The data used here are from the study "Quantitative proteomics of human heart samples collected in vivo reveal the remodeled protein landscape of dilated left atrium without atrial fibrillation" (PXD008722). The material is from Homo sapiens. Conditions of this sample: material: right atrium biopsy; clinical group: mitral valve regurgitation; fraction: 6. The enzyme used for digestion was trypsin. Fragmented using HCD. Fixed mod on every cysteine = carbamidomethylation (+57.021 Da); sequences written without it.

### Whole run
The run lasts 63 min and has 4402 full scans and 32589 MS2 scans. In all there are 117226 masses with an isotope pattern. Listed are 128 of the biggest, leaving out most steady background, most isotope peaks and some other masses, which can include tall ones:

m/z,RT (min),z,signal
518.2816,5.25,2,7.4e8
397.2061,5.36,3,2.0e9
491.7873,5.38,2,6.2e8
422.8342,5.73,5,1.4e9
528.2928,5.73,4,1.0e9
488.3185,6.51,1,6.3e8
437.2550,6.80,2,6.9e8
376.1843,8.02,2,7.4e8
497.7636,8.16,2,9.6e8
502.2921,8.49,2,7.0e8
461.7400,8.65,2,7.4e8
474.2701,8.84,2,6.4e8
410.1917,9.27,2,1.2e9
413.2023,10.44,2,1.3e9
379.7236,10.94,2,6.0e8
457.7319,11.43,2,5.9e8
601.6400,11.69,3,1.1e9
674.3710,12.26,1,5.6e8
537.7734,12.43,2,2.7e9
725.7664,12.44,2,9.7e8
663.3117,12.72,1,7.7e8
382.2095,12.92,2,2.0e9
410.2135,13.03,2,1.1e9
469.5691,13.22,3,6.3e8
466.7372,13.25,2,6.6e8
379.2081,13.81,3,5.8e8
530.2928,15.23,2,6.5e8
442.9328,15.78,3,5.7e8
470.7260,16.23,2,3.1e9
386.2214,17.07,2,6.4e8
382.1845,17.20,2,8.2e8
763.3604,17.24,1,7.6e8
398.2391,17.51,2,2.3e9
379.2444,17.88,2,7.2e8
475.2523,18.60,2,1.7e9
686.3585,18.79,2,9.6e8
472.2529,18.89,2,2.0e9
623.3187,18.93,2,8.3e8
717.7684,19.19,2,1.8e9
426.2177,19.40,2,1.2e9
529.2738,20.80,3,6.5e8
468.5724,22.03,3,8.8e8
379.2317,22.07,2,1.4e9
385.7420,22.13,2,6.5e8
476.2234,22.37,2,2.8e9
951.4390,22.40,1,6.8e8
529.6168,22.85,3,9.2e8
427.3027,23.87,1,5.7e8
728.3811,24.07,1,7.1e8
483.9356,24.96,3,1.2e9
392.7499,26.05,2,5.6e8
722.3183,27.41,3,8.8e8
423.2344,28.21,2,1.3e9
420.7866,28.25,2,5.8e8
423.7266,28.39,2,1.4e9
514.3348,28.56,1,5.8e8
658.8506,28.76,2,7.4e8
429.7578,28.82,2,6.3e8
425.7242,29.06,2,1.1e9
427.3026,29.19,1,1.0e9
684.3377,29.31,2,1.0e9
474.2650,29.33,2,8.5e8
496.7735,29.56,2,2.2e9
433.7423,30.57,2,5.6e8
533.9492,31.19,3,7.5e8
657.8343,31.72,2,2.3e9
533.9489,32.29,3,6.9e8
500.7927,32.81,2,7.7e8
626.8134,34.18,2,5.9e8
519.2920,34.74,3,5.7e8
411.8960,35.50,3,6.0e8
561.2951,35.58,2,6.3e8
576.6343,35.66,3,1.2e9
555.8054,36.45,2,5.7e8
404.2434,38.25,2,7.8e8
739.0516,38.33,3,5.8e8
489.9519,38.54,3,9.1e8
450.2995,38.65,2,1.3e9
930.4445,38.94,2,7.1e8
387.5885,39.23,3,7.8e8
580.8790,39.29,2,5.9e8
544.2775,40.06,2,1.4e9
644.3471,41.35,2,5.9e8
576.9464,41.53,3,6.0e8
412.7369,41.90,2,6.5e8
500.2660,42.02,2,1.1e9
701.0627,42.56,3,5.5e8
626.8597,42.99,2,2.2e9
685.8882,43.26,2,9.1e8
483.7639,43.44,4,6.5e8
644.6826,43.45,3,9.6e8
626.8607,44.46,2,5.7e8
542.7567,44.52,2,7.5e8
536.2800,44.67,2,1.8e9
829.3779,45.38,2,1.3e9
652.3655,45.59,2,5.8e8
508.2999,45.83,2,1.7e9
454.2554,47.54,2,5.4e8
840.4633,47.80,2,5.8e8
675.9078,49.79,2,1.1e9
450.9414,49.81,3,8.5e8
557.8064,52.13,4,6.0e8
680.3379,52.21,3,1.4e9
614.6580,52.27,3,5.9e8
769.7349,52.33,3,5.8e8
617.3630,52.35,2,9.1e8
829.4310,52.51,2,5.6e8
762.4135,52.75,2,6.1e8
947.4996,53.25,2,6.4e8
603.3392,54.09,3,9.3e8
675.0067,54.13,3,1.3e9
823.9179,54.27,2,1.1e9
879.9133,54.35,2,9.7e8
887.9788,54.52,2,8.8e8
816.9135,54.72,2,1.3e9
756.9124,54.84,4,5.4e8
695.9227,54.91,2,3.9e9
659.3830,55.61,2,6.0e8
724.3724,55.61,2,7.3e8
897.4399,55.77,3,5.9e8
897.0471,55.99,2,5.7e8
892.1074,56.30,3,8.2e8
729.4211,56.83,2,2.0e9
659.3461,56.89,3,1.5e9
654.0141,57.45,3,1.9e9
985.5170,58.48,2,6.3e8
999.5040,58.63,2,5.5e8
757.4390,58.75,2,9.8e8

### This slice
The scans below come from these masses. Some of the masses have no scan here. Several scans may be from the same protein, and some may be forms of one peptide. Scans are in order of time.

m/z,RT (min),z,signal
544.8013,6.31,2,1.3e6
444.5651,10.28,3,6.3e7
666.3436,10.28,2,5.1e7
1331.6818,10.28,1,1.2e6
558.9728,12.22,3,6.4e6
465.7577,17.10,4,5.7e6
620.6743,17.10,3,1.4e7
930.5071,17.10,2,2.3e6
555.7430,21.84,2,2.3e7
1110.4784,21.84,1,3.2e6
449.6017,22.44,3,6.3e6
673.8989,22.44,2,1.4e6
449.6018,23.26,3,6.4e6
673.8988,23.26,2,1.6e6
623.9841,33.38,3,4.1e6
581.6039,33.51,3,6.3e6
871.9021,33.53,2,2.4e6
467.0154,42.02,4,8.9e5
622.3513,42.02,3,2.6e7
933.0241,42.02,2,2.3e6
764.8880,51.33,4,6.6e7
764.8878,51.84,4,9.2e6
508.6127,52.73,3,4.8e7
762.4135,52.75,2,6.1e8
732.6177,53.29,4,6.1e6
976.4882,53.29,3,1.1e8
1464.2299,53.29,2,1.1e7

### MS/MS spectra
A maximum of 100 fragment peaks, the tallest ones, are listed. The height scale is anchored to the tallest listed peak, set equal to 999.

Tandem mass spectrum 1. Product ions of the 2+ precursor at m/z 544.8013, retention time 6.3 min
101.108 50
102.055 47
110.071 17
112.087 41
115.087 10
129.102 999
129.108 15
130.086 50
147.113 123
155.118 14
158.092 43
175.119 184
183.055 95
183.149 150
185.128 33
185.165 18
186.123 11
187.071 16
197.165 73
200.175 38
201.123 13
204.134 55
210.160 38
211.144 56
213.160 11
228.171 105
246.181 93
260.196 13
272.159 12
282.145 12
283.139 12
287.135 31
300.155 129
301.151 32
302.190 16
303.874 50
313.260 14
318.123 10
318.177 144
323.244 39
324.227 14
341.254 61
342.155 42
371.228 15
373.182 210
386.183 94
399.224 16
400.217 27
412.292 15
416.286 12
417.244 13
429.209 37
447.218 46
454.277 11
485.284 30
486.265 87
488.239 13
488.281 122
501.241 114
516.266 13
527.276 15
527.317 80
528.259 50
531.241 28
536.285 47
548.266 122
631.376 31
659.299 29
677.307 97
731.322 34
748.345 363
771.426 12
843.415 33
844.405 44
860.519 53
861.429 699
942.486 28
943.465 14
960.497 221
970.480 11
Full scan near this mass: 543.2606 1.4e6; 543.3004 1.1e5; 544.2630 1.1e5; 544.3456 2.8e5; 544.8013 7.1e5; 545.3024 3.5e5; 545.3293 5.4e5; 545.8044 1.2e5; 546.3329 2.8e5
Best match: KVIAETENGK 99%
Assigned peaks: 101.108 = a1, 102.055 = imm(E), 129.102 = y1-H2O, 130.086 = y1-NH3, 147.113 = y1, 185.128 = internal IA, 185.165 = internal VI-CO, 186.123 = y2-H2O, 200.175 = a2, 204.134 = y2, 210.160 = b2-H2O, 211.144 = b2-NH3, 213.160 = internal VI, 228.171 = b2, 301.151 = y3-NH3, 313.260 = a3, 318.177 = y3, 323.244 = b3-H2O, 324.227 = b3-NH3, 341.254 = b3, 412.292 = b4, 429.209 = y4-H2O, 447.218 = y4, 531.241 = y5-NH3, 536.285 = precursor-NH3^2+, 548.266 = y5, 659.299 = y6-H2O, 677.307 = y6, 731.322 = y7-NH3, 748.345 = y7, 771.426 = b7, 843.415 = y8-H2O, 844.405 = y8-NH3, 861.429 = y8, 942.486 = b9, 943.465 = y9-NH3, 960.497 = y9

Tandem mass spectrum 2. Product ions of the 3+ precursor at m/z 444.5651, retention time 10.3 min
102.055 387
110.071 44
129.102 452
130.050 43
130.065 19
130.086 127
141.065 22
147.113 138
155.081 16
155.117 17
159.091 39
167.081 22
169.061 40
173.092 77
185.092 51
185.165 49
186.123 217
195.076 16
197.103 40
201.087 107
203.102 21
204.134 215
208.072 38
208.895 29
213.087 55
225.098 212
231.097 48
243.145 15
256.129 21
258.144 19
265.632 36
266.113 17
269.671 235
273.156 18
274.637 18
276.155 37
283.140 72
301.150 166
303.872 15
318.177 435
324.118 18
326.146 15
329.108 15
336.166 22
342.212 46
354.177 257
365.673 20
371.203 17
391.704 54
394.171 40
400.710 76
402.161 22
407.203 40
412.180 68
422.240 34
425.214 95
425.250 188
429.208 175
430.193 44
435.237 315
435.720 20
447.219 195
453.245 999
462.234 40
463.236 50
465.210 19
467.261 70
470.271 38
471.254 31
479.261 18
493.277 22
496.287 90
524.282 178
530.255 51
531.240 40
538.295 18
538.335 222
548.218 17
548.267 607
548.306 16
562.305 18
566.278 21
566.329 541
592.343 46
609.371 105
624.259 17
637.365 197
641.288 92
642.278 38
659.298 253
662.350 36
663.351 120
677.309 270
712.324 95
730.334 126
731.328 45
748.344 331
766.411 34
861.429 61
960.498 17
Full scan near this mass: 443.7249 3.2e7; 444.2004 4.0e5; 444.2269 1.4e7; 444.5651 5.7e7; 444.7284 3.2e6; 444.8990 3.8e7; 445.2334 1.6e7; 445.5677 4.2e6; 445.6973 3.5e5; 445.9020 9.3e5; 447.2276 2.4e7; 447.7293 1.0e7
Relative to scan 1, this peptide measures about 243.09 Da heavier. Shared peaks include that scan's y2, y3, y4, y5, y6, y7, y8 and y9. Moved by the same mass: that scan's b2 to 471.254 (b5 here).
Best match: EGGKVIAETENGK 99%
Assigned peaks: 102.055 = a1, 129.102 = y1-H2O, 130.086 = y1-NH3, 147.113 = y1, 169.061 = b2-H2O, 173.092 = internal AE-CO, 186.123 = y2-H2O, 201.087 = internal AE, 203.102 = internal ET-CO, 204.134 = y2, 213.087 = internal ET-H2O, 231.097 = internal ET, 243.145 = internal GGK, 265.632 = y5-H2O^2+, 274.637 = y5^2+, 301.150 = y3-NH3, 318.177 = y3, 342.212 = internal GGKV, 354.177 = b4-H2O, 365.673 = y7-H2O^2+, 402.161 = internal TENG, 429.208 = y4-H2O, 430.193 = y4-NH3, 447.219 = y4, 453.245 = b5-H2O, 471.254 = b5, 530.255 = y5-H2O, 531.240 = y5-NH3, 548.267 = y5, 566.329 = b6-H2O, 637.365 = b7-H2O, 659.298 = y6-H2O, 677.309 = y6, 730.334 = y7-H2O, 748.344 = y7, 766.411 = b8-H2O, 861.429 = y8, 960.498 = y9
Looks chimeric with: SHTVWEK (2+), giving 225.098 = b2, 276.155 = y2, 326.146 = b3, 425.214 = b4, 462.234 = y3, 662.350 = y5

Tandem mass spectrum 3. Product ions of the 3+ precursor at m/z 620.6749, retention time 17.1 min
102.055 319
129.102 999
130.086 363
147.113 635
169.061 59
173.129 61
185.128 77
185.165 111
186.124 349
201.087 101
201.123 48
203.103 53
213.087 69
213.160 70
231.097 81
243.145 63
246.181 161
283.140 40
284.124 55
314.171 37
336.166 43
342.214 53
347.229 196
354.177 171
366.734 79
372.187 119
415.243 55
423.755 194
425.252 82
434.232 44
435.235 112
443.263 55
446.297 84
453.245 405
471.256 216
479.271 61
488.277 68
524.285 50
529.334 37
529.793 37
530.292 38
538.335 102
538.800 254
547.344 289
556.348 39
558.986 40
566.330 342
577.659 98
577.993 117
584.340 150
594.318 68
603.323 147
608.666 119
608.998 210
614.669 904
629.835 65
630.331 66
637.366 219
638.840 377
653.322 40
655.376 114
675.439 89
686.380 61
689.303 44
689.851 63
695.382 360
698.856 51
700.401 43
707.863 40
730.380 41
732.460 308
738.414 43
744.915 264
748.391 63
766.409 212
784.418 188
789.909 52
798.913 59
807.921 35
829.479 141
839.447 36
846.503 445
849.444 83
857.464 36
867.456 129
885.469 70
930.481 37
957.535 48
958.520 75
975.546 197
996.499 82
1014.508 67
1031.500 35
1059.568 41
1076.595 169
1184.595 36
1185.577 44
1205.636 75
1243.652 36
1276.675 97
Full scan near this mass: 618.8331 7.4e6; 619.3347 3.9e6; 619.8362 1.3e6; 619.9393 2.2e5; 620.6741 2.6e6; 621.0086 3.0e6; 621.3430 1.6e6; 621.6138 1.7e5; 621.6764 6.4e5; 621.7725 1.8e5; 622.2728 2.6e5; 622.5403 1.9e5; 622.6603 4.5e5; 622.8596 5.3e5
Compared with scan 2, the neutral mass is about 528.33 Da heavier. Shared peaks include that scan's b5 and y1. Moved by the same mass, divided by the ion's charge: that scan's y2 to 732.460 (y7 here), y3 to 846.503 (y8 here), y4 to 975.546 (y9 here), y5 to 1076.595 (y10 here), y5^2+ to 538.800 (y10^2+ here).
Best match: EGGKVIAETENGKTVTVK 99%
Assigned peaks: 102.055 = a1, 129.102 = y1-H2O, 130.086 = y1-NH3, 147.113 = y1, 169.061 = b2-H2O, 173.129 = internal TV-CO, 185.128 = internal IA, 185.165 = internal VI-CO, 186.124 = internal GK, 201.087 = internal AE, 201.123 = internal TV, 203.103 = internal ET-CO, 213.087 = internal ET-H2O, 213.160 = internal VI, 231.097 = internal ET, 243.145 = internal GGK, 246.181 = y2, 314.171 = internal IAE, 342.214 = internal GGKV, 347.229 = y3, 354.177 = b4-H2O, 366.734 = y7^2+, 372.187 = b4, 415.243 = y8-NH3^2+, 423.755 = y8^2+, 434.232 = b9-H2O^2+, 443.263 = a5, 446.297 = y4, 453.245 = b5-H2O, 471.256 = b5, 479.271 = y9-H2O^2+, 488.277 = y9^2+, 529.334 = y5-H2O, 529.793 = y10-H2O^2+, 530.292 = y10-NH3^2+, 538.800 = y10^2+, 547.344 = y5, 556.348 = a6, 566.330 = b6-H2O, 577.659 = y17^3+, 577.993 = y17^3+ iso1, 584.340 = b6, 594.318 = y11-H2O^2+, 603.323 = y11^2+, 614.669 = precursor-H2O^3+, 629.835 = y12-H2O^2+, 630.331 = y12-NH3^2+, 637.366 = b7-H2O, 638.840 = y12^2+, 655.376 = b7, 675.439 = y6, 686.380 = y13-H2O^2+, 695.382 = y13^2+, 698.856 = b14-H2O^2+, 707.863 = b14^2+, 732.460 = y7, 744.915 = y14^2+, 748.391 = b15-H2O^2+, 766.409 = b8-H2O, 784.418 = b8, 798.913 = b16-H2O^2+, 807.921 = b16^2+, 829.479 = y8-NH3, 846.503 = y8, 867.456 = b9-H2O, 885.469 = b9, 957.535 = y9-H2O, 958.520 = y9-NH3, 975.546 = y9, 996.499 = b10-H2O, 1014.508 = b10, 1059.568 = y10-NH3, 1076.595 = y10, 1185.577 = b12, 1205.636 = y11, 1276.675 = y12

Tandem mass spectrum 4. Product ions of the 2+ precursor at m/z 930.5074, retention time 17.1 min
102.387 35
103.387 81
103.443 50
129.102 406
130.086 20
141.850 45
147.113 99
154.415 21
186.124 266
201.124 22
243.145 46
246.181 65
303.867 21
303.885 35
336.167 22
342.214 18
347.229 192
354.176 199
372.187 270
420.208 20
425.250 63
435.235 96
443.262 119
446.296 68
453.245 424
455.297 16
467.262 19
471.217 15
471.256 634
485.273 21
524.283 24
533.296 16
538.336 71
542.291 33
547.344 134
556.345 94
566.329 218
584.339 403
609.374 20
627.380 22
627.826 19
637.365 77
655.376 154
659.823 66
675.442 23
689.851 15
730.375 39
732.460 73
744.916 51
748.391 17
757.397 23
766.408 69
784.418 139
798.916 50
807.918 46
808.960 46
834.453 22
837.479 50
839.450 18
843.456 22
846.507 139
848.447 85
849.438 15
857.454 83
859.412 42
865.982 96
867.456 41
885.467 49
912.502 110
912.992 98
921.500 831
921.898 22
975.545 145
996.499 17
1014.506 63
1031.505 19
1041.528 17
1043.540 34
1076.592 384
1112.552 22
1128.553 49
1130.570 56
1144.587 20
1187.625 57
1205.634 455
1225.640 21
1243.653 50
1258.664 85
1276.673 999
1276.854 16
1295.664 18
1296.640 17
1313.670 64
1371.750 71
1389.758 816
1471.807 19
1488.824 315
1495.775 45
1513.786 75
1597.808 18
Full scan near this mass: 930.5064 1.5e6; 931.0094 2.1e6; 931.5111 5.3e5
Same neutral mass as scan 3, in a different charge state and at about the same time. Recurring here: scan 3's y6, y7, y8, y9, y10, y11, y12 and y14^2+.
Best match: EGGKVIAETENGKTVTVK 99%
Assigned peaks: 129.102 = y1-H2O, 130.086 = y1-NH3, 147.113 = y1, 186.124 = internal GK, 201.124 = internal TV, 243.145 = internal GGK, 246.181 = y2, 342.214 = internal GGKV, 347.229 = y3, 354.176 = b4-H2O, 372.187 = b4, 443.262 = a5, 446.296 = y4, 453.245 = b5-H2O, 471.256 = b5, 547.344 = y5, 556.345 = a6, 566.329 = b6-H2O, 584.339 = b6, 627.380 = a7, 637.365 = b7-H2O, 655.376 = b7, 675.442 = y6, 732.460 = y7, 744.916 = y14^2+, 748.391 = b15-H2O^2+, 757.397 = b15^2+, 766.408 = b8-H2O, 784.418 = b8, 798.916 = b16-H2O^2+, 807.918 = b16^2+, 808.960 = y15^2+, 837.479 = y16^2+, 846.507 = y8, 848.447 = b17-H2O^2+, 857.454 = b17^2+, 865.982 = y17^2+, 867.456 = b9-H2O, 885.467 = b9, 921.500 = precursor-H2O^2+, 975.545 = y9, 996.499 = b10-H2O, 1014.506 = b10, 1076.592 = y10, 1128.553 = b11, 1187.625 = y11-H2O, 1205.634 = y11, 1258.664 = y12-H2O, 1276.673 = y12, 1295.664 = b13-H2O, 1296.640 = b13-NH3, 1313.670 = b13, 1371.750 = y13-H2O, 1389.758 = y13, 1471.807 = y14-NH3, 1488.824 = y14, 1495.775 = b15-H2O, 1513.786 = b15, 1597.808 = b16-NH3

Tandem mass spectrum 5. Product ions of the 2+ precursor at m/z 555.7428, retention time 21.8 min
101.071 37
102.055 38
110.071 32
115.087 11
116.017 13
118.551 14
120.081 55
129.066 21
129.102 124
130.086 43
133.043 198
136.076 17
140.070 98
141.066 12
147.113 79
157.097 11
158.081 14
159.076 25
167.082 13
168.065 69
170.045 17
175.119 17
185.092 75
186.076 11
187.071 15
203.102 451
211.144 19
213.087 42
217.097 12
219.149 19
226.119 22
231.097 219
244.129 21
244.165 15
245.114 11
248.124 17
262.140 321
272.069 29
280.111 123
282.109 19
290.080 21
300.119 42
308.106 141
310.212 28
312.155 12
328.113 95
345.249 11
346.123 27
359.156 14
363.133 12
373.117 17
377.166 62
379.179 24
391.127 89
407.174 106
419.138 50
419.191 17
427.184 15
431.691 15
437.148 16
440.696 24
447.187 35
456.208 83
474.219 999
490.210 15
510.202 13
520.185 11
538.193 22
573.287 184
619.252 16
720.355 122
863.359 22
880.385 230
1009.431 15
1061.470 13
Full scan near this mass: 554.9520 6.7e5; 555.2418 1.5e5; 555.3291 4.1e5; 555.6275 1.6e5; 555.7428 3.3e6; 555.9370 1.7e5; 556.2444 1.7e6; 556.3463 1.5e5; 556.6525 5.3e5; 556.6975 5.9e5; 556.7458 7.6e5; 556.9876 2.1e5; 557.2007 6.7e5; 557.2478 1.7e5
Best match: TECFVPDDK 99%
Assigned peaks: 102.055 = imm(E), 120.081 = imm(F), 129.102 = y1-H2O, 130.086 = y1-NH3, 133.043 = imm(C(cam)), 147.113 = y1, 203.102 = a2, 213.087 = b2-H2O, 231.097 = b2, 244.129 = y2-H2O, 245.114 = y2-NH3, 262.140 = y2, 272.069 = internal EC-H2O, 280.111 = internal CF-CO, 290.080 = internal EC, 308.106 = internal CF, 312.155 = internal VPD, 328.113 = internal PDD, 359.156 = y3-H2O, 363.133 = a3, 373.117 = b3-H2O, 377.166 = y3, 391.127 = b3, 407.174 = internal CFV, 419.138 = internal ECF-H2O, 427.184 = internal VPDD, 431.691 = y7-H2O^2+, 437.148 = internal ECF, 440.696 = y7^2+, 456.208 = y4-H2O, 474.219 = y4, 510.202 = a4, 520.185 = b4-H2O, 538.193 = b4, 573.287 = y5, 619.252 = b5-H2O, 720.355 = y6, 863.359 = y7-NH3, 880.385 = y7, 1009.431 = y8

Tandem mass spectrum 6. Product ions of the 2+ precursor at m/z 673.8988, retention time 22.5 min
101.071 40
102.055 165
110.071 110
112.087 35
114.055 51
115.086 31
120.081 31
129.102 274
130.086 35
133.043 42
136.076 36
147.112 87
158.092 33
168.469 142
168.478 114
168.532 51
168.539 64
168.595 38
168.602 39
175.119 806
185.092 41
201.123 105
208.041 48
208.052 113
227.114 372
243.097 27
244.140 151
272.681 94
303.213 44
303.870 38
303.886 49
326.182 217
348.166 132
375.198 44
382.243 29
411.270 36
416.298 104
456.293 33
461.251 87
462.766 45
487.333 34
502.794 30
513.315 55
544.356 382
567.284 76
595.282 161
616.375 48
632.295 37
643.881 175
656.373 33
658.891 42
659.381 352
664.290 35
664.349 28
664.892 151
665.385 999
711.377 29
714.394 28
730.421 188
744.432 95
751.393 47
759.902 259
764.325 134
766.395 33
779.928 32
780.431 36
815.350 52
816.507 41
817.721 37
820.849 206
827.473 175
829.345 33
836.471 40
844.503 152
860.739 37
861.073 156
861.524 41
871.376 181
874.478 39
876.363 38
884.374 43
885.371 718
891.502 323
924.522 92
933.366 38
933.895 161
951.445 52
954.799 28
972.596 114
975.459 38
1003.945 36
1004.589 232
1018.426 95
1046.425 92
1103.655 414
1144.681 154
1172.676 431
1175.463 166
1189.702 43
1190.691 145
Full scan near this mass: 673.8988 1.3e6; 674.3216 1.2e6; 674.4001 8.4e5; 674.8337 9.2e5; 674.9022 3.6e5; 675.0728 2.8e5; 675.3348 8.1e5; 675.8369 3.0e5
Best match: SRVIFQLKAER 99%
Assigned peaks: 101.071 = imm(Q), 102.055 = imm(E), 112.087 = imm(R-NH3), 120.081 = imm(F), 158.092 = y1-NH3, 175.119 = y1, 227.114 = b2-NH3, 244.140 = b2, 326.182 = b3-NH3, 375.198 = y3, 456.293 = b4, 502.794 = y8^2+, 513.315 = b9-H2O^2+, 616.375 = y5, 664.892 = precursor-H2O^2+, 665.385 = precursor-NH3^2+, 714.394 = b6-NH3, 744.432 = y6, 816.507 = a7, 827.473 = b7-NH3, 844.503 = b7, 874.478 = y7-NH3, 891.502 = y7, 972.596 = b8, 1004.589 = y8, 1103.655 = y9, 1144.681 = a10, 1172.676 = b10

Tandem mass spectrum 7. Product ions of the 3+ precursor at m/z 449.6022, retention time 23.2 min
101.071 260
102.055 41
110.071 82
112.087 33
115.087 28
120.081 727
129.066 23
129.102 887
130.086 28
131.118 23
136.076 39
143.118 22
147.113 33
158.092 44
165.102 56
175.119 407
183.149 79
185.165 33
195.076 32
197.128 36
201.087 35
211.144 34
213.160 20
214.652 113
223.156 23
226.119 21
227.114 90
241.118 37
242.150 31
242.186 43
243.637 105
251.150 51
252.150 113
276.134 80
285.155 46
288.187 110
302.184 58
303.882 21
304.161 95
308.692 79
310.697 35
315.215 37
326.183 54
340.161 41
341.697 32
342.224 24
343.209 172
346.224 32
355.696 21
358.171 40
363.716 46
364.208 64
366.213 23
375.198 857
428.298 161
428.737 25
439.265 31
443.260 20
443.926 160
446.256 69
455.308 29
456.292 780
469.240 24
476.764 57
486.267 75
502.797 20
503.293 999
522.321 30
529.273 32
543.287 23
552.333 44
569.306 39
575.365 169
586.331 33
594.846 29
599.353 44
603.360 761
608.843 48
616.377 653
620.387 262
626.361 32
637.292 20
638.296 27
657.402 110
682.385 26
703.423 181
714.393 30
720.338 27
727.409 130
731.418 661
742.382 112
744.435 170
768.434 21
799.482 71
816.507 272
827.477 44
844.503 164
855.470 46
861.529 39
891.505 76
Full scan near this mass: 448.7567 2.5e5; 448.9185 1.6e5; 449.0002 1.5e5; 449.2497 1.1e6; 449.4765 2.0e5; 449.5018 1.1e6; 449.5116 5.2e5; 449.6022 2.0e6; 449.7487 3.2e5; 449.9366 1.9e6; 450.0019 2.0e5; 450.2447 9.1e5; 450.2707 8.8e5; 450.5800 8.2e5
Same neutral mass as scan 6, in a different charge state. Recurring here: scan 6's b4, b7, y1, y3, y5, y6, y7 and y8^2+.
Best match: SRVIFQLKAER 99%
Assigned peaks: 101.071 = imm(Q), 102.055 = imm(E), 112.087 = imm(R-NH3), 120.081 = imm(F), 158.092 = y1-NH3, 175.119 = y1, 185.165 = internal VI-CO, 201.087 = internal AE, 213.160 = internal VI, 227.114 = b2-NH3, 242.150 = internal QL, 242.186 = internal LK, 243.637 = y4-NH3^2+, 252.150 = y4^2+, 276.134 = internal FQ, 302.184 = b5^2+, 304.161 = y2, 308.692 = y5^2+, 315.215 = a3, 326.183 = b3-NH3, 343.209 = b3, 358.171 = y3-NH3, 363.716 = y6-H2O^2+, 364.208 = y6-NH3^2+, 366.213 = b6^2+, 375.198 = y3, 428.298 = a4, 439.265 = b4-NH3, 443.926 = precursor-NH3^3+, 446.256 = y7^2+, 456.292 = b4, 486.267 = y4-NH3, 502.797 = y8^2+, 503.293 = y4, 522.321 = b9^2+, 552.333 = y9^2+, 575.365 = a5, 586.331 = b5-NH3, 599.353 = y5-NH3, 603.360 = b5, 616.377 = y5, 703.423 = a6, 714.393 = b6-NH3, 727.409 = y6-NH3, 731.418 = b6, 744.435 = y6, 816.507 = a7, 827.477 = b7-NH3, 844.503 = b7, 891.505 = y7

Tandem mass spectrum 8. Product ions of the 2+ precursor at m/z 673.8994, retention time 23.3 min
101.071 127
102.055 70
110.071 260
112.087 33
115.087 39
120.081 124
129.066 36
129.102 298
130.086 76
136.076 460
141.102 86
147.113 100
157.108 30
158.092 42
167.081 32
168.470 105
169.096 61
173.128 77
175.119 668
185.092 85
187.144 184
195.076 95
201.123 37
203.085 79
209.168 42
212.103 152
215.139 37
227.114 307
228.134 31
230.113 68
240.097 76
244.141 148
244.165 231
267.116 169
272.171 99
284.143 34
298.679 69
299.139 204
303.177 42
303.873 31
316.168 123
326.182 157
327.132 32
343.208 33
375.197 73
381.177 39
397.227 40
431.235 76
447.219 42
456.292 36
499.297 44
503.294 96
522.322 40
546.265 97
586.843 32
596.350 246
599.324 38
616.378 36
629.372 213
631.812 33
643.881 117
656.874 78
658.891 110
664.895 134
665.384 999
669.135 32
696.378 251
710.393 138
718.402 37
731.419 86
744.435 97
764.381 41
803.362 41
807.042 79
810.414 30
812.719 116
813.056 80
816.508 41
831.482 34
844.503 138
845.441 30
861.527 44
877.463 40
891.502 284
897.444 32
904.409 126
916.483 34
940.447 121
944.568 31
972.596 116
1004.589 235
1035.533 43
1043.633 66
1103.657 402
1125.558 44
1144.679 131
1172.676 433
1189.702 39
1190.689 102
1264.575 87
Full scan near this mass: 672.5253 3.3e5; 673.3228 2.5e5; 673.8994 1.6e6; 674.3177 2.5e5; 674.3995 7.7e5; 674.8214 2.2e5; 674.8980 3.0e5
Same neutral mass as scan 7, at another charge and at about the same time. Recurring here: scan 7's b7, b9^2+, y1, y3, y4, y5, y6 and y7.
Best match: SRVIFQLKAER 99%
Assigned peaks: 101.071 = imm(Q), 102.055 = imm(E), 112.087 = imm(R-NH3), 120.081 = imm(F), 157.108 = y1-H2O, 158.092 = y1-NH3, 175.119 = y1, 227.114 = b2-NH3, 244.141 = b2, 326.182 = b3-NH3, 343.208 = b3, 375.197 = y3, 456.292 = b4, 503.294 = y4, 522.322 = b9^2+, 586.843 = b10^2+, 616.378 = y5, 664.895 = precursor-H2O^2+, 665.384 = precursor-NH3^2+, 731.419 = b6, 744.435 = y6, 816.508 = a7, 844.503 = b7, 891.502 = y7, 972.596 = b8, 1004.589 = y8, 1043.633 = b9, 1103.657 = y9, 1144.679 = a10, 1172.676 = b10

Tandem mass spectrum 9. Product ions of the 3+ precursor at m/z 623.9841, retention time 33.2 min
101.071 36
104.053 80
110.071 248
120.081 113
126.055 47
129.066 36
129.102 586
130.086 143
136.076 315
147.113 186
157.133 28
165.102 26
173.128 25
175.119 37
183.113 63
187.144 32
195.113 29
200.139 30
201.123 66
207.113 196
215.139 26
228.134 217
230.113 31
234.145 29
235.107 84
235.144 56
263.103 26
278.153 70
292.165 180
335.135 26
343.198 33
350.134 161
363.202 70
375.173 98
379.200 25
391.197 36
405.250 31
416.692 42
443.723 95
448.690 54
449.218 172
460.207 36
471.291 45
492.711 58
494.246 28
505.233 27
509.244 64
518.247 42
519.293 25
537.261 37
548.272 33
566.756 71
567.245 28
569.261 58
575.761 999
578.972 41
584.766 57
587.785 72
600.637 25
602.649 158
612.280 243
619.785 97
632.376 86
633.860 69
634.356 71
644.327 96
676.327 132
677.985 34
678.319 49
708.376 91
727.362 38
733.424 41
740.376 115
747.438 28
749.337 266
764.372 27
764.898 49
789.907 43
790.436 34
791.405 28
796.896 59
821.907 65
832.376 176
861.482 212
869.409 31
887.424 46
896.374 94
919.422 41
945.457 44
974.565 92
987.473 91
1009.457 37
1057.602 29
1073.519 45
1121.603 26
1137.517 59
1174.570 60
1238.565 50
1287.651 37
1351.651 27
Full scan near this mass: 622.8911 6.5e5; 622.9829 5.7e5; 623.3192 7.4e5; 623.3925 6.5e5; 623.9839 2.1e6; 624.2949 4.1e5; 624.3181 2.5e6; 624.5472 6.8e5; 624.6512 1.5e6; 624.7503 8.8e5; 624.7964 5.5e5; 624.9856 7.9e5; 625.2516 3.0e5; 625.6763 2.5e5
Best match: AGVYKLTGAIM(ox)HYGNMK 99%
Assigned peaks: 101.071 = a2, 104.053 = imm(M), 110.071 = imm(H), 129.066 = b2, 129.102 = y1-H2O, 130.086 = y1-NH3, 136.076 = imm(Y), 147.113 = y1, 187.144 = internal LT-CO, 200.139 = a3, 215.139 = internal LT, 228.134 = b3, 230.113 = internal TGA, 278.153 = y2, 292.165 = internal YK, 335.135 = internal YGN, 343.198 = internal LTGA, 363.202 = a4, 375.173 = y6^2+, 391.197 = b4, 405.250 = internal YKL, 416.692 = y7-CH4SO^2+, 448.690 = y7^2+, 449.218 = y4, 505.233 = y8^2+, 519.293 = b5, 537.261 = y10-CH4SO^2+, 548.272 = y14^3+, 569.261 = y10^2+, 587.785 = y11-CH4SO^2+, 602.649 = precursor-CH4SO^3+, 612.280 = y5, 619.785 = y11^2+, 632.376 = b6, 644.327 = y12-CH4SO^2+, 676.327 = y12^2+, 708.376 = y13-CH4SO^2+, 733.424 = b7, 740.376 = y13^2+, 749.337 = y6, 789.907 = y14-CH4SO^2+, 796.896 = b15^2+, 821.907 = y14^2+, 832.376 = y7-CH4SO, 861.482 = b9, 896.374 = y7, 945.457 = y8-CH4SO, 974.565 = b10, 1009.457 = y8, 1057.602 = b11-CH4SO, 1073.519 = y10-CH4SO, 1121.603 = b11, 1137.517 = y10, 1174.570 = y11-CH4SO, 1238.565 = y11, 1287.651 = y12-CH4SO, 1351.651 = y12

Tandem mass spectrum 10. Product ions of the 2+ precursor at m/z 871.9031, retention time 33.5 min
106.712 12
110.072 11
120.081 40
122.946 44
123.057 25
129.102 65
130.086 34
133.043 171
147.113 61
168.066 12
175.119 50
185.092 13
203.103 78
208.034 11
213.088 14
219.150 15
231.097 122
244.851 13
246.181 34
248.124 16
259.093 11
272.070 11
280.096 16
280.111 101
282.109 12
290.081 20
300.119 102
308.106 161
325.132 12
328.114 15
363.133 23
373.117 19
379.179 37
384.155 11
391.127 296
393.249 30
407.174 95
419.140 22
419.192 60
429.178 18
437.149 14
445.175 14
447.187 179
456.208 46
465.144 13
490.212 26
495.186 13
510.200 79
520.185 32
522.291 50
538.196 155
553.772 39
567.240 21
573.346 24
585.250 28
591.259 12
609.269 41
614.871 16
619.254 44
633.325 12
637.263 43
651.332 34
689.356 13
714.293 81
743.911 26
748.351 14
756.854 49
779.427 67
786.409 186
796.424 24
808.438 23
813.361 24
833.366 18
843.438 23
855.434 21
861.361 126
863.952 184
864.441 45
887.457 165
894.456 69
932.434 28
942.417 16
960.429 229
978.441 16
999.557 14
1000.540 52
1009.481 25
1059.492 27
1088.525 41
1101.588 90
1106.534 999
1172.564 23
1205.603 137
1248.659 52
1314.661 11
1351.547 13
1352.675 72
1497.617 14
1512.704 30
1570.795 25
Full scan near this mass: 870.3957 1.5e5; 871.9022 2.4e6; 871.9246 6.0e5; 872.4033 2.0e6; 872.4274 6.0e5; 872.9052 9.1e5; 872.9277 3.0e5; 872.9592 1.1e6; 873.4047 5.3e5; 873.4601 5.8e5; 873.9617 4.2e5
Relative to scan 5, the neutral mass is about 632.32 Da heavier. Recurring here: that scan's b2, b3, b4 and y1. Shifted by that mass: that scan's y2 to 894.456 (y7 here), y3 to 1009.481 (y8 here), y4 to 1106.534 (y9 here), y5 to 1205.603 (y10 here), y6 to 1352.675 (y11 here).
Best match: TECFVPDDKEEFVK 99%
Assigned peaks: 120.081 = imm(F), 129.102 = y1-H2O, 130.086 = y1-NH3, 133.043 = imm(C(cam)), 147.113 = y1, 203.103 = a2, 213.088 = b2-H2O, 231.097 = b2, 246.181 = y2, 259.093 = internal EE, 272.070 = internal EC-H2O, 280.111 = internal CF-CO, 290.081 = internal EC, 308.106 = internal CF, 328.114 = internal PDD, 363.133 = a3, 373.117 = b3-H2O, 391.127 = b3, 393.249 = y3, 407.174 = internal CFV, 419.140 = internal ECF-H2O, 437.149 = internal ECF, 456.208 = internal PDDK, 510.200 = a4, 520.185 = b4-H2O, 522.291 = y4, 538.196 = b4, 553.772 = y9^2+, 585.250 = internal PDDKE, 609.269 = a5, 619.254 = b5-H2O, 633.325 = y5-H2O, 637.263 = b5, 651.332 = y5, 714.293 = internal PDDKEE, 756.854 = y12^2+, 779.427 = y6, 894.456 = y7, 1009.481 = y8, 1088.525 = y9-H2O, 1106.534 = y9, 1205.603 = y10, 1352.675 = y11, 1497.617 = b12, 1512.704 = y12

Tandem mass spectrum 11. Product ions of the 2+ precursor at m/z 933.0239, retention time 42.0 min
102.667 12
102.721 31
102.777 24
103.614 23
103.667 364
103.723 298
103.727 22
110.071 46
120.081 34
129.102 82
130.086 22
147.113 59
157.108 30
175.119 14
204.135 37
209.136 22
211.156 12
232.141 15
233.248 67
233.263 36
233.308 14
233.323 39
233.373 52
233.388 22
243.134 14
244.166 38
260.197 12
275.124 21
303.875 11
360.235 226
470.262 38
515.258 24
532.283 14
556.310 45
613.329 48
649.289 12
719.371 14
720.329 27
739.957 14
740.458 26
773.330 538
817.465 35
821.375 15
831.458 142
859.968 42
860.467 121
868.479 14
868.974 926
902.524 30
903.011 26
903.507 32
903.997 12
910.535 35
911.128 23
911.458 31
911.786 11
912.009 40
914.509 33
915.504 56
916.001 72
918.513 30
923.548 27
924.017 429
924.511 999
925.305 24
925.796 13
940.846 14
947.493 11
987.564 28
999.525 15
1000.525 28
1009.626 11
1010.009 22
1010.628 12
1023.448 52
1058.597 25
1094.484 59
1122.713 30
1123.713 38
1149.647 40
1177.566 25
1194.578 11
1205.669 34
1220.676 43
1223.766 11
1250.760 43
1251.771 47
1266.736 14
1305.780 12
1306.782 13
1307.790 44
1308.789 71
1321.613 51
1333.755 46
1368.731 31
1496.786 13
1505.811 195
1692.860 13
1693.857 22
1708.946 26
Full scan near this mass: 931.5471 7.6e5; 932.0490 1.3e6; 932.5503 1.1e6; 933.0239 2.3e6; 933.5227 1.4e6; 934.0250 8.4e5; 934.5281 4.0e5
Best match: RVIQYFASIAAIGDRGK 99%
Assigned peaks: 120.081 = imm(F), 129.102 = y1-H2O, 130.086 = y1-NH3, 147.113 = y1, 204.135 = y2, 360.235 = y3, 515.258 = y5-NH3, 532.283 = y5, 831.458 = b15^2+, 859.968 = b16^2+, 860.467 = b7-H2O, 924.017 = precursor-H2O^2+, 924.511 = precursor-NH3^2+, 987.564 = y10, 1058.597 = y11, 1149.647 = b10, 1205.669 = y12, 1220.676 = b11, 1333.755 = b12, 1368.731 = y13, 1496.786 = y14, 1505.811 = b14, 1708.946 = y16

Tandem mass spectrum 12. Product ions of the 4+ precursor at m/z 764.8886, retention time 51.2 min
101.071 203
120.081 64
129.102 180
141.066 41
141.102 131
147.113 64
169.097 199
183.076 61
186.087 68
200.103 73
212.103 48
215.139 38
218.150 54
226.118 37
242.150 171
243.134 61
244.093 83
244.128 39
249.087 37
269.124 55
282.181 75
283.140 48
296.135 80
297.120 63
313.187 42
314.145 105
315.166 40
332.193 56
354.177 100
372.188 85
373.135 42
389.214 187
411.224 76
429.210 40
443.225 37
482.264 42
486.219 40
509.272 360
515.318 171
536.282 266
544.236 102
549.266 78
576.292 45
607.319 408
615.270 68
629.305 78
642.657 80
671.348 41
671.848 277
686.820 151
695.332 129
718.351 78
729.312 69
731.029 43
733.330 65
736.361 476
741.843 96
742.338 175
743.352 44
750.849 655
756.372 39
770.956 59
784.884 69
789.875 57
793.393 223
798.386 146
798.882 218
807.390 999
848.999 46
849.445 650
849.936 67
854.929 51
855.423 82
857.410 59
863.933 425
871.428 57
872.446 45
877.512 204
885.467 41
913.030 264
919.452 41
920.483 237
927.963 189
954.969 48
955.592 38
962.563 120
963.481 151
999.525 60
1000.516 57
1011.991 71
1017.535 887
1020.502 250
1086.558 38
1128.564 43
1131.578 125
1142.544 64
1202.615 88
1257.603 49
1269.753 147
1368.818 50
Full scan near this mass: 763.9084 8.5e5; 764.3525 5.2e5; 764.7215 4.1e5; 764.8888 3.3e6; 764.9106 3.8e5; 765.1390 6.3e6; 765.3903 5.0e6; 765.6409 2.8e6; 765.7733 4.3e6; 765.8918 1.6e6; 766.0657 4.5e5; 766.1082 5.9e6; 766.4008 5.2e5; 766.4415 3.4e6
Best match: KDNAN(deam)ANKGTLEDQIIQANPALEAFGNAK 75%; else KDN(deam)ANANKGTLEDQIIQANPALEAFGNAK 25%
These differ only in where the modification sits.
Assigned peaks for the first candidate: 101.071 = imm(Q), 120.081 = imm(F), 129.102 = y1-H2O, 141.102 = internal PA-CO, 147.113 = y1, 169.097 = internal PA, 186.087 = internal NA, 200.103 = internal QA, 212.103 = internal NP, 215.139 = internal TL, 218.150 = y2, 226.118 = b2-H2O, 242.150 = internal QI, 243.134 = internal LE, 244.093 = internal DQ, 244.128 = b2, 282.181 = internal PAL, 283.140 = internal ANP, 313.187 = internal IQA, 314.145 = internal QAN, 315.166 = y3-NH3, 332.193 = y3, 354.177 = internal ANPA, 372.188 = y4-NH3, 373.135 = internal EDQ, 389.214 = y4, 411.224 = internal PALE, 429.210 = b4, 482.264 = internal PALEA, 486.219 = internal LEDQ, 509.272 = y10^2+, 536.282 = y5, 544.236 = b5, 576.292 = b16^3+, 607.319 = y6, 615.270 = b6, 629.305 = b12^2+, 642.657 = b18^3+, 686.820 = b13^2+, 718.351 = y7-H2O, 729.312 = b7, 736.361 = y7, 741.843 = b14-H2O^2+, 742.338 = b14-NH3^2+, 750.849 = b14^2+, 798.386 = b15-H2O^2+, 798.882 = b15-NH3^2+, 807.390 = b15^2+, 849.445 = y8, 854.929 = b16-H2O^2+, 855.423 = b16-NH3^2+, 857.410 = b8, 863.933 = b16^2+, 919.452 = b17-NH3^2+, 920.483 = y9, 927.963 = b17^2+, 954.969 = b18-NH3^2+, 963.481 = b18^2+, 999.525 = y10-H2O, 1000.516 = y10-NH3, 1011.991 = b19-NH3^2+, 1017.535 = y10, 1020.502 = b19^2+, 1128.564 = b11, 1131.578 = y11, 1202.615 = y12, 1257.603 = b12

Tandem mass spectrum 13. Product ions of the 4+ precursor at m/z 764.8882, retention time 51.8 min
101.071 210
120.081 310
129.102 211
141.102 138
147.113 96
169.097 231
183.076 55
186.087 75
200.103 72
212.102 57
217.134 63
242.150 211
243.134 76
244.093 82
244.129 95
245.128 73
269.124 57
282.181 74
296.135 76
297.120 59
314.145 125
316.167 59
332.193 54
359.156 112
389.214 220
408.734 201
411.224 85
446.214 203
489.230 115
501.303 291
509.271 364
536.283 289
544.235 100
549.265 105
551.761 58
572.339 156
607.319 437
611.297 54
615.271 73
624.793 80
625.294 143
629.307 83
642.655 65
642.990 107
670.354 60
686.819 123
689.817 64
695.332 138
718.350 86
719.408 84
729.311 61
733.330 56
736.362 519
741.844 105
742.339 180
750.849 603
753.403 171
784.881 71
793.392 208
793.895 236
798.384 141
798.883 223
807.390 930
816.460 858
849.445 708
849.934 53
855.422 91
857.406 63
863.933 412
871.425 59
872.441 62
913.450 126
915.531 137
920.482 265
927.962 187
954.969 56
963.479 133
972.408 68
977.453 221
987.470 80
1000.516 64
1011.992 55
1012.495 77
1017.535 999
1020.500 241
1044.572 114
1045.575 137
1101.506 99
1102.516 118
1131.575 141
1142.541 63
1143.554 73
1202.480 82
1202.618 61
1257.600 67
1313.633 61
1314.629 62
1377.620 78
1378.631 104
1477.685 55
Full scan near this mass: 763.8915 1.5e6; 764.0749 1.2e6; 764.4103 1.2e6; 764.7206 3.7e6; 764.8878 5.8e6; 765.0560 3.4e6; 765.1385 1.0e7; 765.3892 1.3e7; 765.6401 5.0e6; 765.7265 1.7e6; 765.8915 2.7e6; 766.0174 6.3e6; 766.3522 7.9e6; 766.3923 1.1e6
Best match: KDN(deam)ANANKGTLEDQIIQANPALEAFGNAK 85%; else KDNAN(deam)ANKGTLEDQIIQANPALEAFGNAK 15%
These differ only in where the modification sits.
Assigned peaks for the first candidate: 101.071 = imm(Q), 120.081 = imm(F), 129.102 = y1-H2O, 141.102 = internal PA-CO, 147.113 = y1, 169.097 = internal PA, 186.087 = internal AN, 200.103 = internal QA, 212.102 = internal NP, 242.150 = internal QI, 243.134 = internal LE, 244.093 = internal DQ, 244.129 = b2, 282.181 = internal PAL, 314.145 = internal QAN, 332.193 = y3, 359.156 = b3, 389.214 = y4, 411.224 = internal PALE, 509.271 = y10^2+, 536.283 = y5, 544.235 = b5, 607.319 = y6, 615.271 = b6, 629.307 = b12^2+, 642.655 = b18^3+, 642.990 = b18^3+ iso1, 686.819 = b13^2+, 718.350 = y7-H2O, 729.311 = b7, 736.362 = y7, 741.844 = b14-H2O^2+, 742.339 = b14-NH3^2+, 750.849 = b14^2+, 798.384 = b15-H2O^2+, 798.883 = b15-NH3^2+, 807.390 = b15^2+, 849.445 = y8, 855.422 = b16-NH3^2+, 857.406 = b8, 863.933 = b16^2+, 920.482 = y9, 927.962 = b17^2+, 954.969 = b18-NH3^2+, 963.479 = b18^2+, 1000.516 = y10-NH3, 1011.992 = b19-NH3^2+, 1012.495 = b19-NH3^2+ iso1, 1017.535 = y10, 1020.500 = b19^2+, 1131.575 = y11, 1202.618 = y12, 1257.600 = b12

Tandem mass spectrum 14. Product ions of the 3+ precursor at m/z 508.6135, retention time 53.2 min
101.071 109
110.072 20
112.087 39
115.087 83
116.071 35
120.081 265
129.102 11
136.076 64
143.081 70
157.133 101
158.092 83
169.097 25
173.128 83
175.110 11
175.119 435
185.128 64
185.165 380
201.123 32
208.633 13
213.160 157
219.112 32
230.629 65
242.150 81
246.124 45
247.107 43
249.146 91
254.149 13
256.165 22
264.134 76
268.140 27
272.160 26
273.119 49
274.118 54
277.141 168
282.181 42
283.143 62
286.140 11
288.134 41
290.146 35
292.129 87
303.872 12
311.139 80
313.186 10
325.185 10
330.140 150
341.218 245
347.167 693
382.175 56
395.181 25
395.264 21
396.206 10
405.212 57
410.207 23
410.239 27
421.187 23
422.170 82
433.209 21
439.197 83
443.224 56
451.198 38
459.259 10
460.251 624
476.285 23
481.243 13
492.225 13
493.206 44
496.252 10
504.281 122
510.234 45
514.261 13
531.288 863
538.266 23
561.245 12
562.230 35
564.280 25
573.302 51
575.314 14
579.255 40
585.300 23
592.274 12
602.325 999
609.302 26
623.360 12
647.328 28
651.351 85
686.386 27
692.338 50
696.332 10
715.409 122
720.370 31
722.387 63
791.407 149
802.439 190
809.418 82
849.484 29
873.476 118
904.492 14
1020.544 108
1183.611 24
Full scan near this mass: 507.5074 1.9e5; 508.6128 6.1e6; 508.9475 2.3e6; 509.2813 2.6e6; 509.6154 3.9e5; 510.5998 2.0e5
Best match: VIQYFASIAAIGDR 99%
Assigned peaks: 101.071 = imm(Q), 112.087 = imm(R-NH3), 115.087 = internal AA-CO, 120.081 = imm(F), 136.076 = imm(Y), 143.081 = internal AA, 157.133 = internal IA-CO, 158.092 = y1-NH3, 173.128 = internal SI-CO, 175.119 = y1, 185.128 = internal IA, 185.165 = a2, 201.123 = internal SI, 213.160 = b2, 219.112 = internal FA, 230.629 = y4^2+, 242.150 = internal IQ, 254.149 = internal ASI-H2O, 256.165 = internal IAA, 264.134 = internal QY-CO, 272.160 = internal ASI, 273.119 = y2-NH3, 283.143 = internal YF-CO, 286.140 = internal IGD, 290.146 = y2, 292.129 = internal QY, 311.139 = internal YF, 313.186 = internal AAIG, 330.140 = y3-NH3, 341.218 = b3, 347.167 = y3, 382.175 = internal YFA, 405.212 = internal IQY, 439.197 = internal QYF, 443.224 = y4-NH3, 460.251 = y4, 476.285 = a4, 504.281 = b4, 510.234 = internal QYFA, 514.261 = y5-NH3, 531.288 = y5, 585.300 = y6-NH3, 602.325 = y6, 647.328 = y12-H2O^2+, 651.351 = b5, 715.409 = y7, 722.387 = b6, 791.407 = b7-H2O, 802.439 = y8, 809.418 = b7, 873.476 = y9, 904.492 = b8-H2O, 1020.544 = y10, 1183.611 = y11

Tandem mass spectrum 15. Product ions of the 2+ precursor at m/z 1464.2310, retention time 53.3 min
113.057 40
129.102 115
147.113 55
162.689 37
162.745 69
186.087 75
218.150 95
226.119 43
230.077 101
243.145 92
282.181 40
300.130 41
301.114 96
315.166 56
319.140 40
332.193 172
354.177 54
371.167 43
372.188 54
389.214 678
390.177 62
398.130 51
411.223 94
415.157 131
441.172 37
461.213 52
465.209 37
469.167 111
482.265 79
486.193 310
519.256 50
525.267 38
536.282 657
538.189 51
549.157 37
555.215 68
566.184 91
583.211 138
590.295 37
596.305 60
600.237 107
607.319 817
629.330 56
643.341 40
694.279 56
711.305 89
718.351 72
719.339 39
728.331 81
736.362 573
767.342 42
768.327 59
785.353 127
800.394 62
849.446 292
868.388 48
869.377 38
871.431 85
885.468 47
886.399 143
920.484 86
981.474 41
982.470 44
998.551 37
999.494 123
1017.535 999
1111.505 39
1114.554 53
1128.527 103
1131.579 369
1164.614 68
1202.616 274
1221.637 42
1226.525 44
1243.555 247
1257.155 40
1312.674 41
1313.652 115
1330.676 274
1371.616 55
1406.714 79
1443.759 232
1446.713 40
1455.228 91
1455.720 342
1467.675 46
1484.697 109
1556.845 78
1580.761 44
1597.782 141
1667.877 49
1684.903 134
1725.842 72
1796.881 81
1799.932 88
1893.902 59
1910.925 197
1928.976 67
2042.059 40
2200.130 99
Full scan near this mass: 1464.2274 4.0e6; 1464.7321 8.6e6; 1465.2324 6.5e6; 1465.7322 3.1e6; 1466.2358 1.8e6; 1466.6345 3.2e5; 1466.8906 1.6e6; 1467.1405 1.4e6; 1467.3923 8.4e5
Compared with scan 13, this peptide measures about 129.08 Da lighter. Recurring here: scan 13's y5, y6, y7, y8, y9, y10, y11 and y12. Moved by the same mass: scan 13's b3 to 230.077 (b2 here), b5 to 415.157 (b4 here), b6 to 486.193 (b5 here), b7 to 600.237 (b6 here), b8 to 728.331 (b7 here).
Best match: DNANANKGTLEDQIIQANPALEAFGNAK 99%
Assigned peaks: 129.102 = y1-H2O, 147.113 = y1, 186.087 = internal NA, 218.150 = y2, 230.077 = b2, 243.145 = internal NK, 282.181 = internal PAL, 300.130 = internal NAN, 301.114 = b3, 315.166 = y3-NH3, 319.140 = internal FGN, 332.193 = y3, 354.177 = internal ANPA, 371.167 = internal NANA, 372.188 = y4-NH3, 389.214 = y4, 390.177 = internal AFGN, 398.130 = b4-NH3, 411.223 = internal PALE, 415.157 = b4, 469.167 = b5-NH3, 486.193 = b5, 519.256 = y5-NH3, 536.282 = y5, 583.211 = b6-NH3, 590.295 = y6-NH3, 600.237 = b6, 607.319 = y6, 629.330 = internal PALEAF, 711.305 = b7-NH3, 718.351 = y7-H2O, 719.339 = y7-NH3, 728.331 = b7, 736.362 = y7, 767.342 = b8-H2O, 768.327 = b8-NH3, 785.353 = b8, 849.446 = y8, 868.388 = b9-H2O, 869.377 = b9-NH3, 886.399 = b9, 920.484 = y9, 981.474 = b10-H2O, 982.470 = b10-H2O iso1, 999.494 = b10, 1017.535 = y10, 1111.505 = b11-NH3, 1114.554 = y11-NH3, 1128.527 = b11, 1131.579 = y11, 1164.614 = y22^2+, 1202.616 = y12, 1221.637 = y23^2+, 1226.525 = b12-NH3, 1243.555 = b12, 1257.155 = y24^2+, 1312.674 = y13-H2O, 1313.652 = y13-NH3, 1330.676 = y13, 1371.616 = b13, 1406.714 = y27^2+, 1443.759 = y14, 1455.228 = precursor-H2O^2+, 1455.720 = precursor-NH3^2+, 1467.675 = b14-NH3, 1484.697 = b14, 1556.845 = y15, 1580.761 = b15-NH3, 1597.782 = b15, 1667.877 = y16-NH3, 1684.903 = y16, 1725.842 = b16, 1796.881 = b17, 1799.932 = y17, 1893.902 = b18-NH3, 1910.925 = b18, 1928.976 = y18, 2042.059 = y19, 2200.130 = y21

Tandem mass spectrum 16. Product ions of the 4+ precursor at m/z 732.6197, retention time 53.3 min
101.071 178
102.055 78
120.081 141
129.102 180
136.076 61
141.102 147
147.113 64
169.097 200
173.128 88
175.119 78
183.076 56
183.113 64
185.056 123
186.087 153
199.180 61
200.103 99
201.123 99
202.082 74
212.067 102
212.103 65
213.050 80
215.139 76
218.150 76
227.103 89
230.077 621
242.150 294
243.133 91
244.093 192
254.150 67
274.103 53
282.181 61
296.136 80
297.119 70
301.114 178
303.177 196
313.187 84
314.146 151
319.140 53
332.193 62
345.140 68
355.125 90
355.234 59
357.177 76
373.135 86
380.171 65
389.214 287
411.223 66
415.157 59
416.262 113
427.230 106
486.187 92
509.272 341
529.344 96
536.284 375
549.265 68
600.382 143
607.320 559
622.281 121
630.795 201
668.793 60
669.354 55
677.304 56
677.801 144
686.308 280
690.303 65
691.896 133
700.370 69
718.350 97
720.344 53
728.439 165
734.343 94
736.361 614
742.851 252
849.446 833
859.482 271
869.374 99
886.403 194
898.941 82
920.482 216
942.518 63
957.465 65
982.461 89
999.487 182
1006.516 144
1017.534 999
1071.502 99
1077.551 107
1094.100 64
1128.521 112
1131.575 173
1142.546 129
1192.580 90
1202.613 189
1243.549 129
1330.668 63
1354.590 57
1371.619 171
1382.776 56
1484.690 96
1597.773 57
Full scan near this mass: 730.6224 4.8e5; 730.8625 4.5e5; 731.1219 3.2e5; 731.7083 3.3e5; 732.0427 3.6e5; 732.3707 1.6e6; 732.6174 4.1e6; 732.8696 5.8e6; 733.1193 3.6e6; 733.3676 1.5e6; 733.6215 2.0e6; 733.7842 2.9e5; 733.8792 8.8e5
The same neutral mass as scan 15, at another charge and at about the same time. Shared peaks include that scan's y6, y7, y8, y9, y10, y11, y12 and y13.
Best match: DNANANKGTLEDQIIQANPALEAFGNAK 99%
Assigned peaks: 101.071 = imm(Q), 102.055 = imm(E), 120.081 = imm(F), 129.102 = y1-H2O, 141.102 = internal PA-CO, 147.113 = y1, 169.097 = internal PA, 186.087 = internal NA, 200.103 = internal QA, 201.123 = y2-NH3, 202.082 = a2, 212.067 = b2-H2O, 212.103 = internal NP, 213.050 = b2-NH3, 215.139 = internal TL, 218.150 = y2, 230.077 = b2, 242.150 = internal QI, 243.133 = internal LE, 244.093 = internal DQ, 282.181 = internal PAL, 301.114 = b3, 313.187 = internal IQA, 314.146 = internal QAN, 319.140 = internal FGN, 332.193 = y3, 355.125 = internal EDQ-H2O, 355.234 = internal QII, 357.177 = internal DQI, 373.135 = internal EDQ, 389.214 = y4, 411.223 = internal PALE, 415.157 = b4, 427.230 = internal IQAN, 509.272 = y10^2+, 536.284 = y5, 607.320 = y6, 622.281 = b12^2+, 677.304 = b13-H2O^2+, 677.801 = b13-NH3^2+, 686.308 = b13^2+, 718.350 = y7-H2O, 734.343 = b14-NH3^2+, 736.361 = y7, 742.851 = b14^2+, 849.446 = y8, 869.374 = b9-NH3, 886.403 = b9, 898.941 = b17^2+, 920.482 = y9, 982.461 = b10-NH3, 999.487 = b10, 1017.534 = y10, 1128.521 = b11, 1131.575 = y11, 1202.613 = y12, 1243.549 = b12, 1330.668 = y13, 1354.590 = b13-NH3, 1371.619 = b13, 1484.690 = b14, 1597.773 = b15
Looks chimeric with: ISADAM(ox)MQALLGAR (2+), giving 175.119 = y1, 303.177 = y3, 416.262 = y4, 529.344 = y5, 600.382 = y6, 728.439 = y7, 859.482 = y8, 1006.516 = y9, 1077.551 = y10, 1192.580 = y11

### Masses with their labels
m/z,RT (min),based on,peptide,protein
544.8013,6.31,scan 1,KVIAETENGK,MYH6
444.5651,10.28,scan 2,EGGKVIAETENGK,MYH6
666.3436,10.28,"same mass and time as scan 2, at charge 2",EGGKVIAETENGK,MYH6
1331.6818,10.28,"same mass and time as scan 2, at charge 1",EGGKVIAETENGK,MYH6
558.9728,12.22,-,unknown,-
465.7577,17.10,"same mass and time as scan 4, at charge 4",EGGKVIAETENGKTVTVK,MYH6
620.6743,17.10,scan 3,EGGKVIAETENGKTVTVK,MYH6
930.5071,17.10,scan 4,EGGKVIAETENGKTVTVK,MYH6
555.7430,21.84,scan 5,TECFVPDDK,MYH6
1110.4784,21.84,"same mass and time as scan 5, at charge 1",TECFVPDDK,MYH6
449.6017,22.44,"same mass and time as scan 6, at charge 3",SRVIFQLKAER,MYH6 (or a close relative)
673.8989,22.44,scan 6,SRVIFQLKAER,MYH6 (or a close relative)
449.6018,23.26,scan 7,SRVIFQLKAER,MYH6 (or a close relative)
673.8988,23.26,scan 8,SRVIFQLKAER,MYH6 (or a close relative)
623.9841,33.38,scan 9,AGVYKLTGAIM(ox)HYGNMK,MYH6
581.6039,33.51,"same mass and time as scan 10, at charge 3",TECFVPDDKEEFVK,MYH6
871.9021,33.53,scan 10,TECFVPDDKEEFVK,MYH6
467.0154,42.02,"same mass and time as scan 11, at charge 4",RVIQYFASIAAIGDRGK,MYH6
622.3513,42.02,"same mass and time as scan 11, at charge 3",RVIQYFASIAAIGDRGK,MYH6
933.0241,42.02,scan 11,RVIQYFASIAAIGDRGK,MYH6
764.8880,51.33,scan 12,KDNAN(deam)ANKGTLEDQIIQANPALEAFGNAK (site uncertain),MYH6
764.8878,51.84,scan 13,KDN(deam)ANANKGTLEDQIIQANPALEAFGNAK (site uncertain),MYH6
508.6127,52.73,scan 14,VIQYFASIAAIGDR,MYH6
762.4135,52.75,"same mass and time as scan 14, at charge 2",VIQYFASIAAIGDR,MYH6
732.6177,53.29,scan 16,DNANANKGTLEDQIIQANPALEAFGNAK,MYH6
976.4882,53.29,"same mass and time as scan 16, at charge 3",DNANANKGTLEDQIIQANPALEAFGNAK,MYH6
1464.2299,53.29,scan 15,DNANANKGTLEDQIIQANPALEAFGNAK,MYH6

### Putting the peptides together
- Scans 1, 2, 3, 4, 5, 6, 7, 8, 9, 10, 11, 12, 13, 14, 15 and 16: 11 peptides of Myosin-6 (MYH6, P13533). These scans cover residues 35-48, 55-72, 190-235, 272-282 and 348-364 of its 1939 residues. 1 of the peptides could also come from a close relative.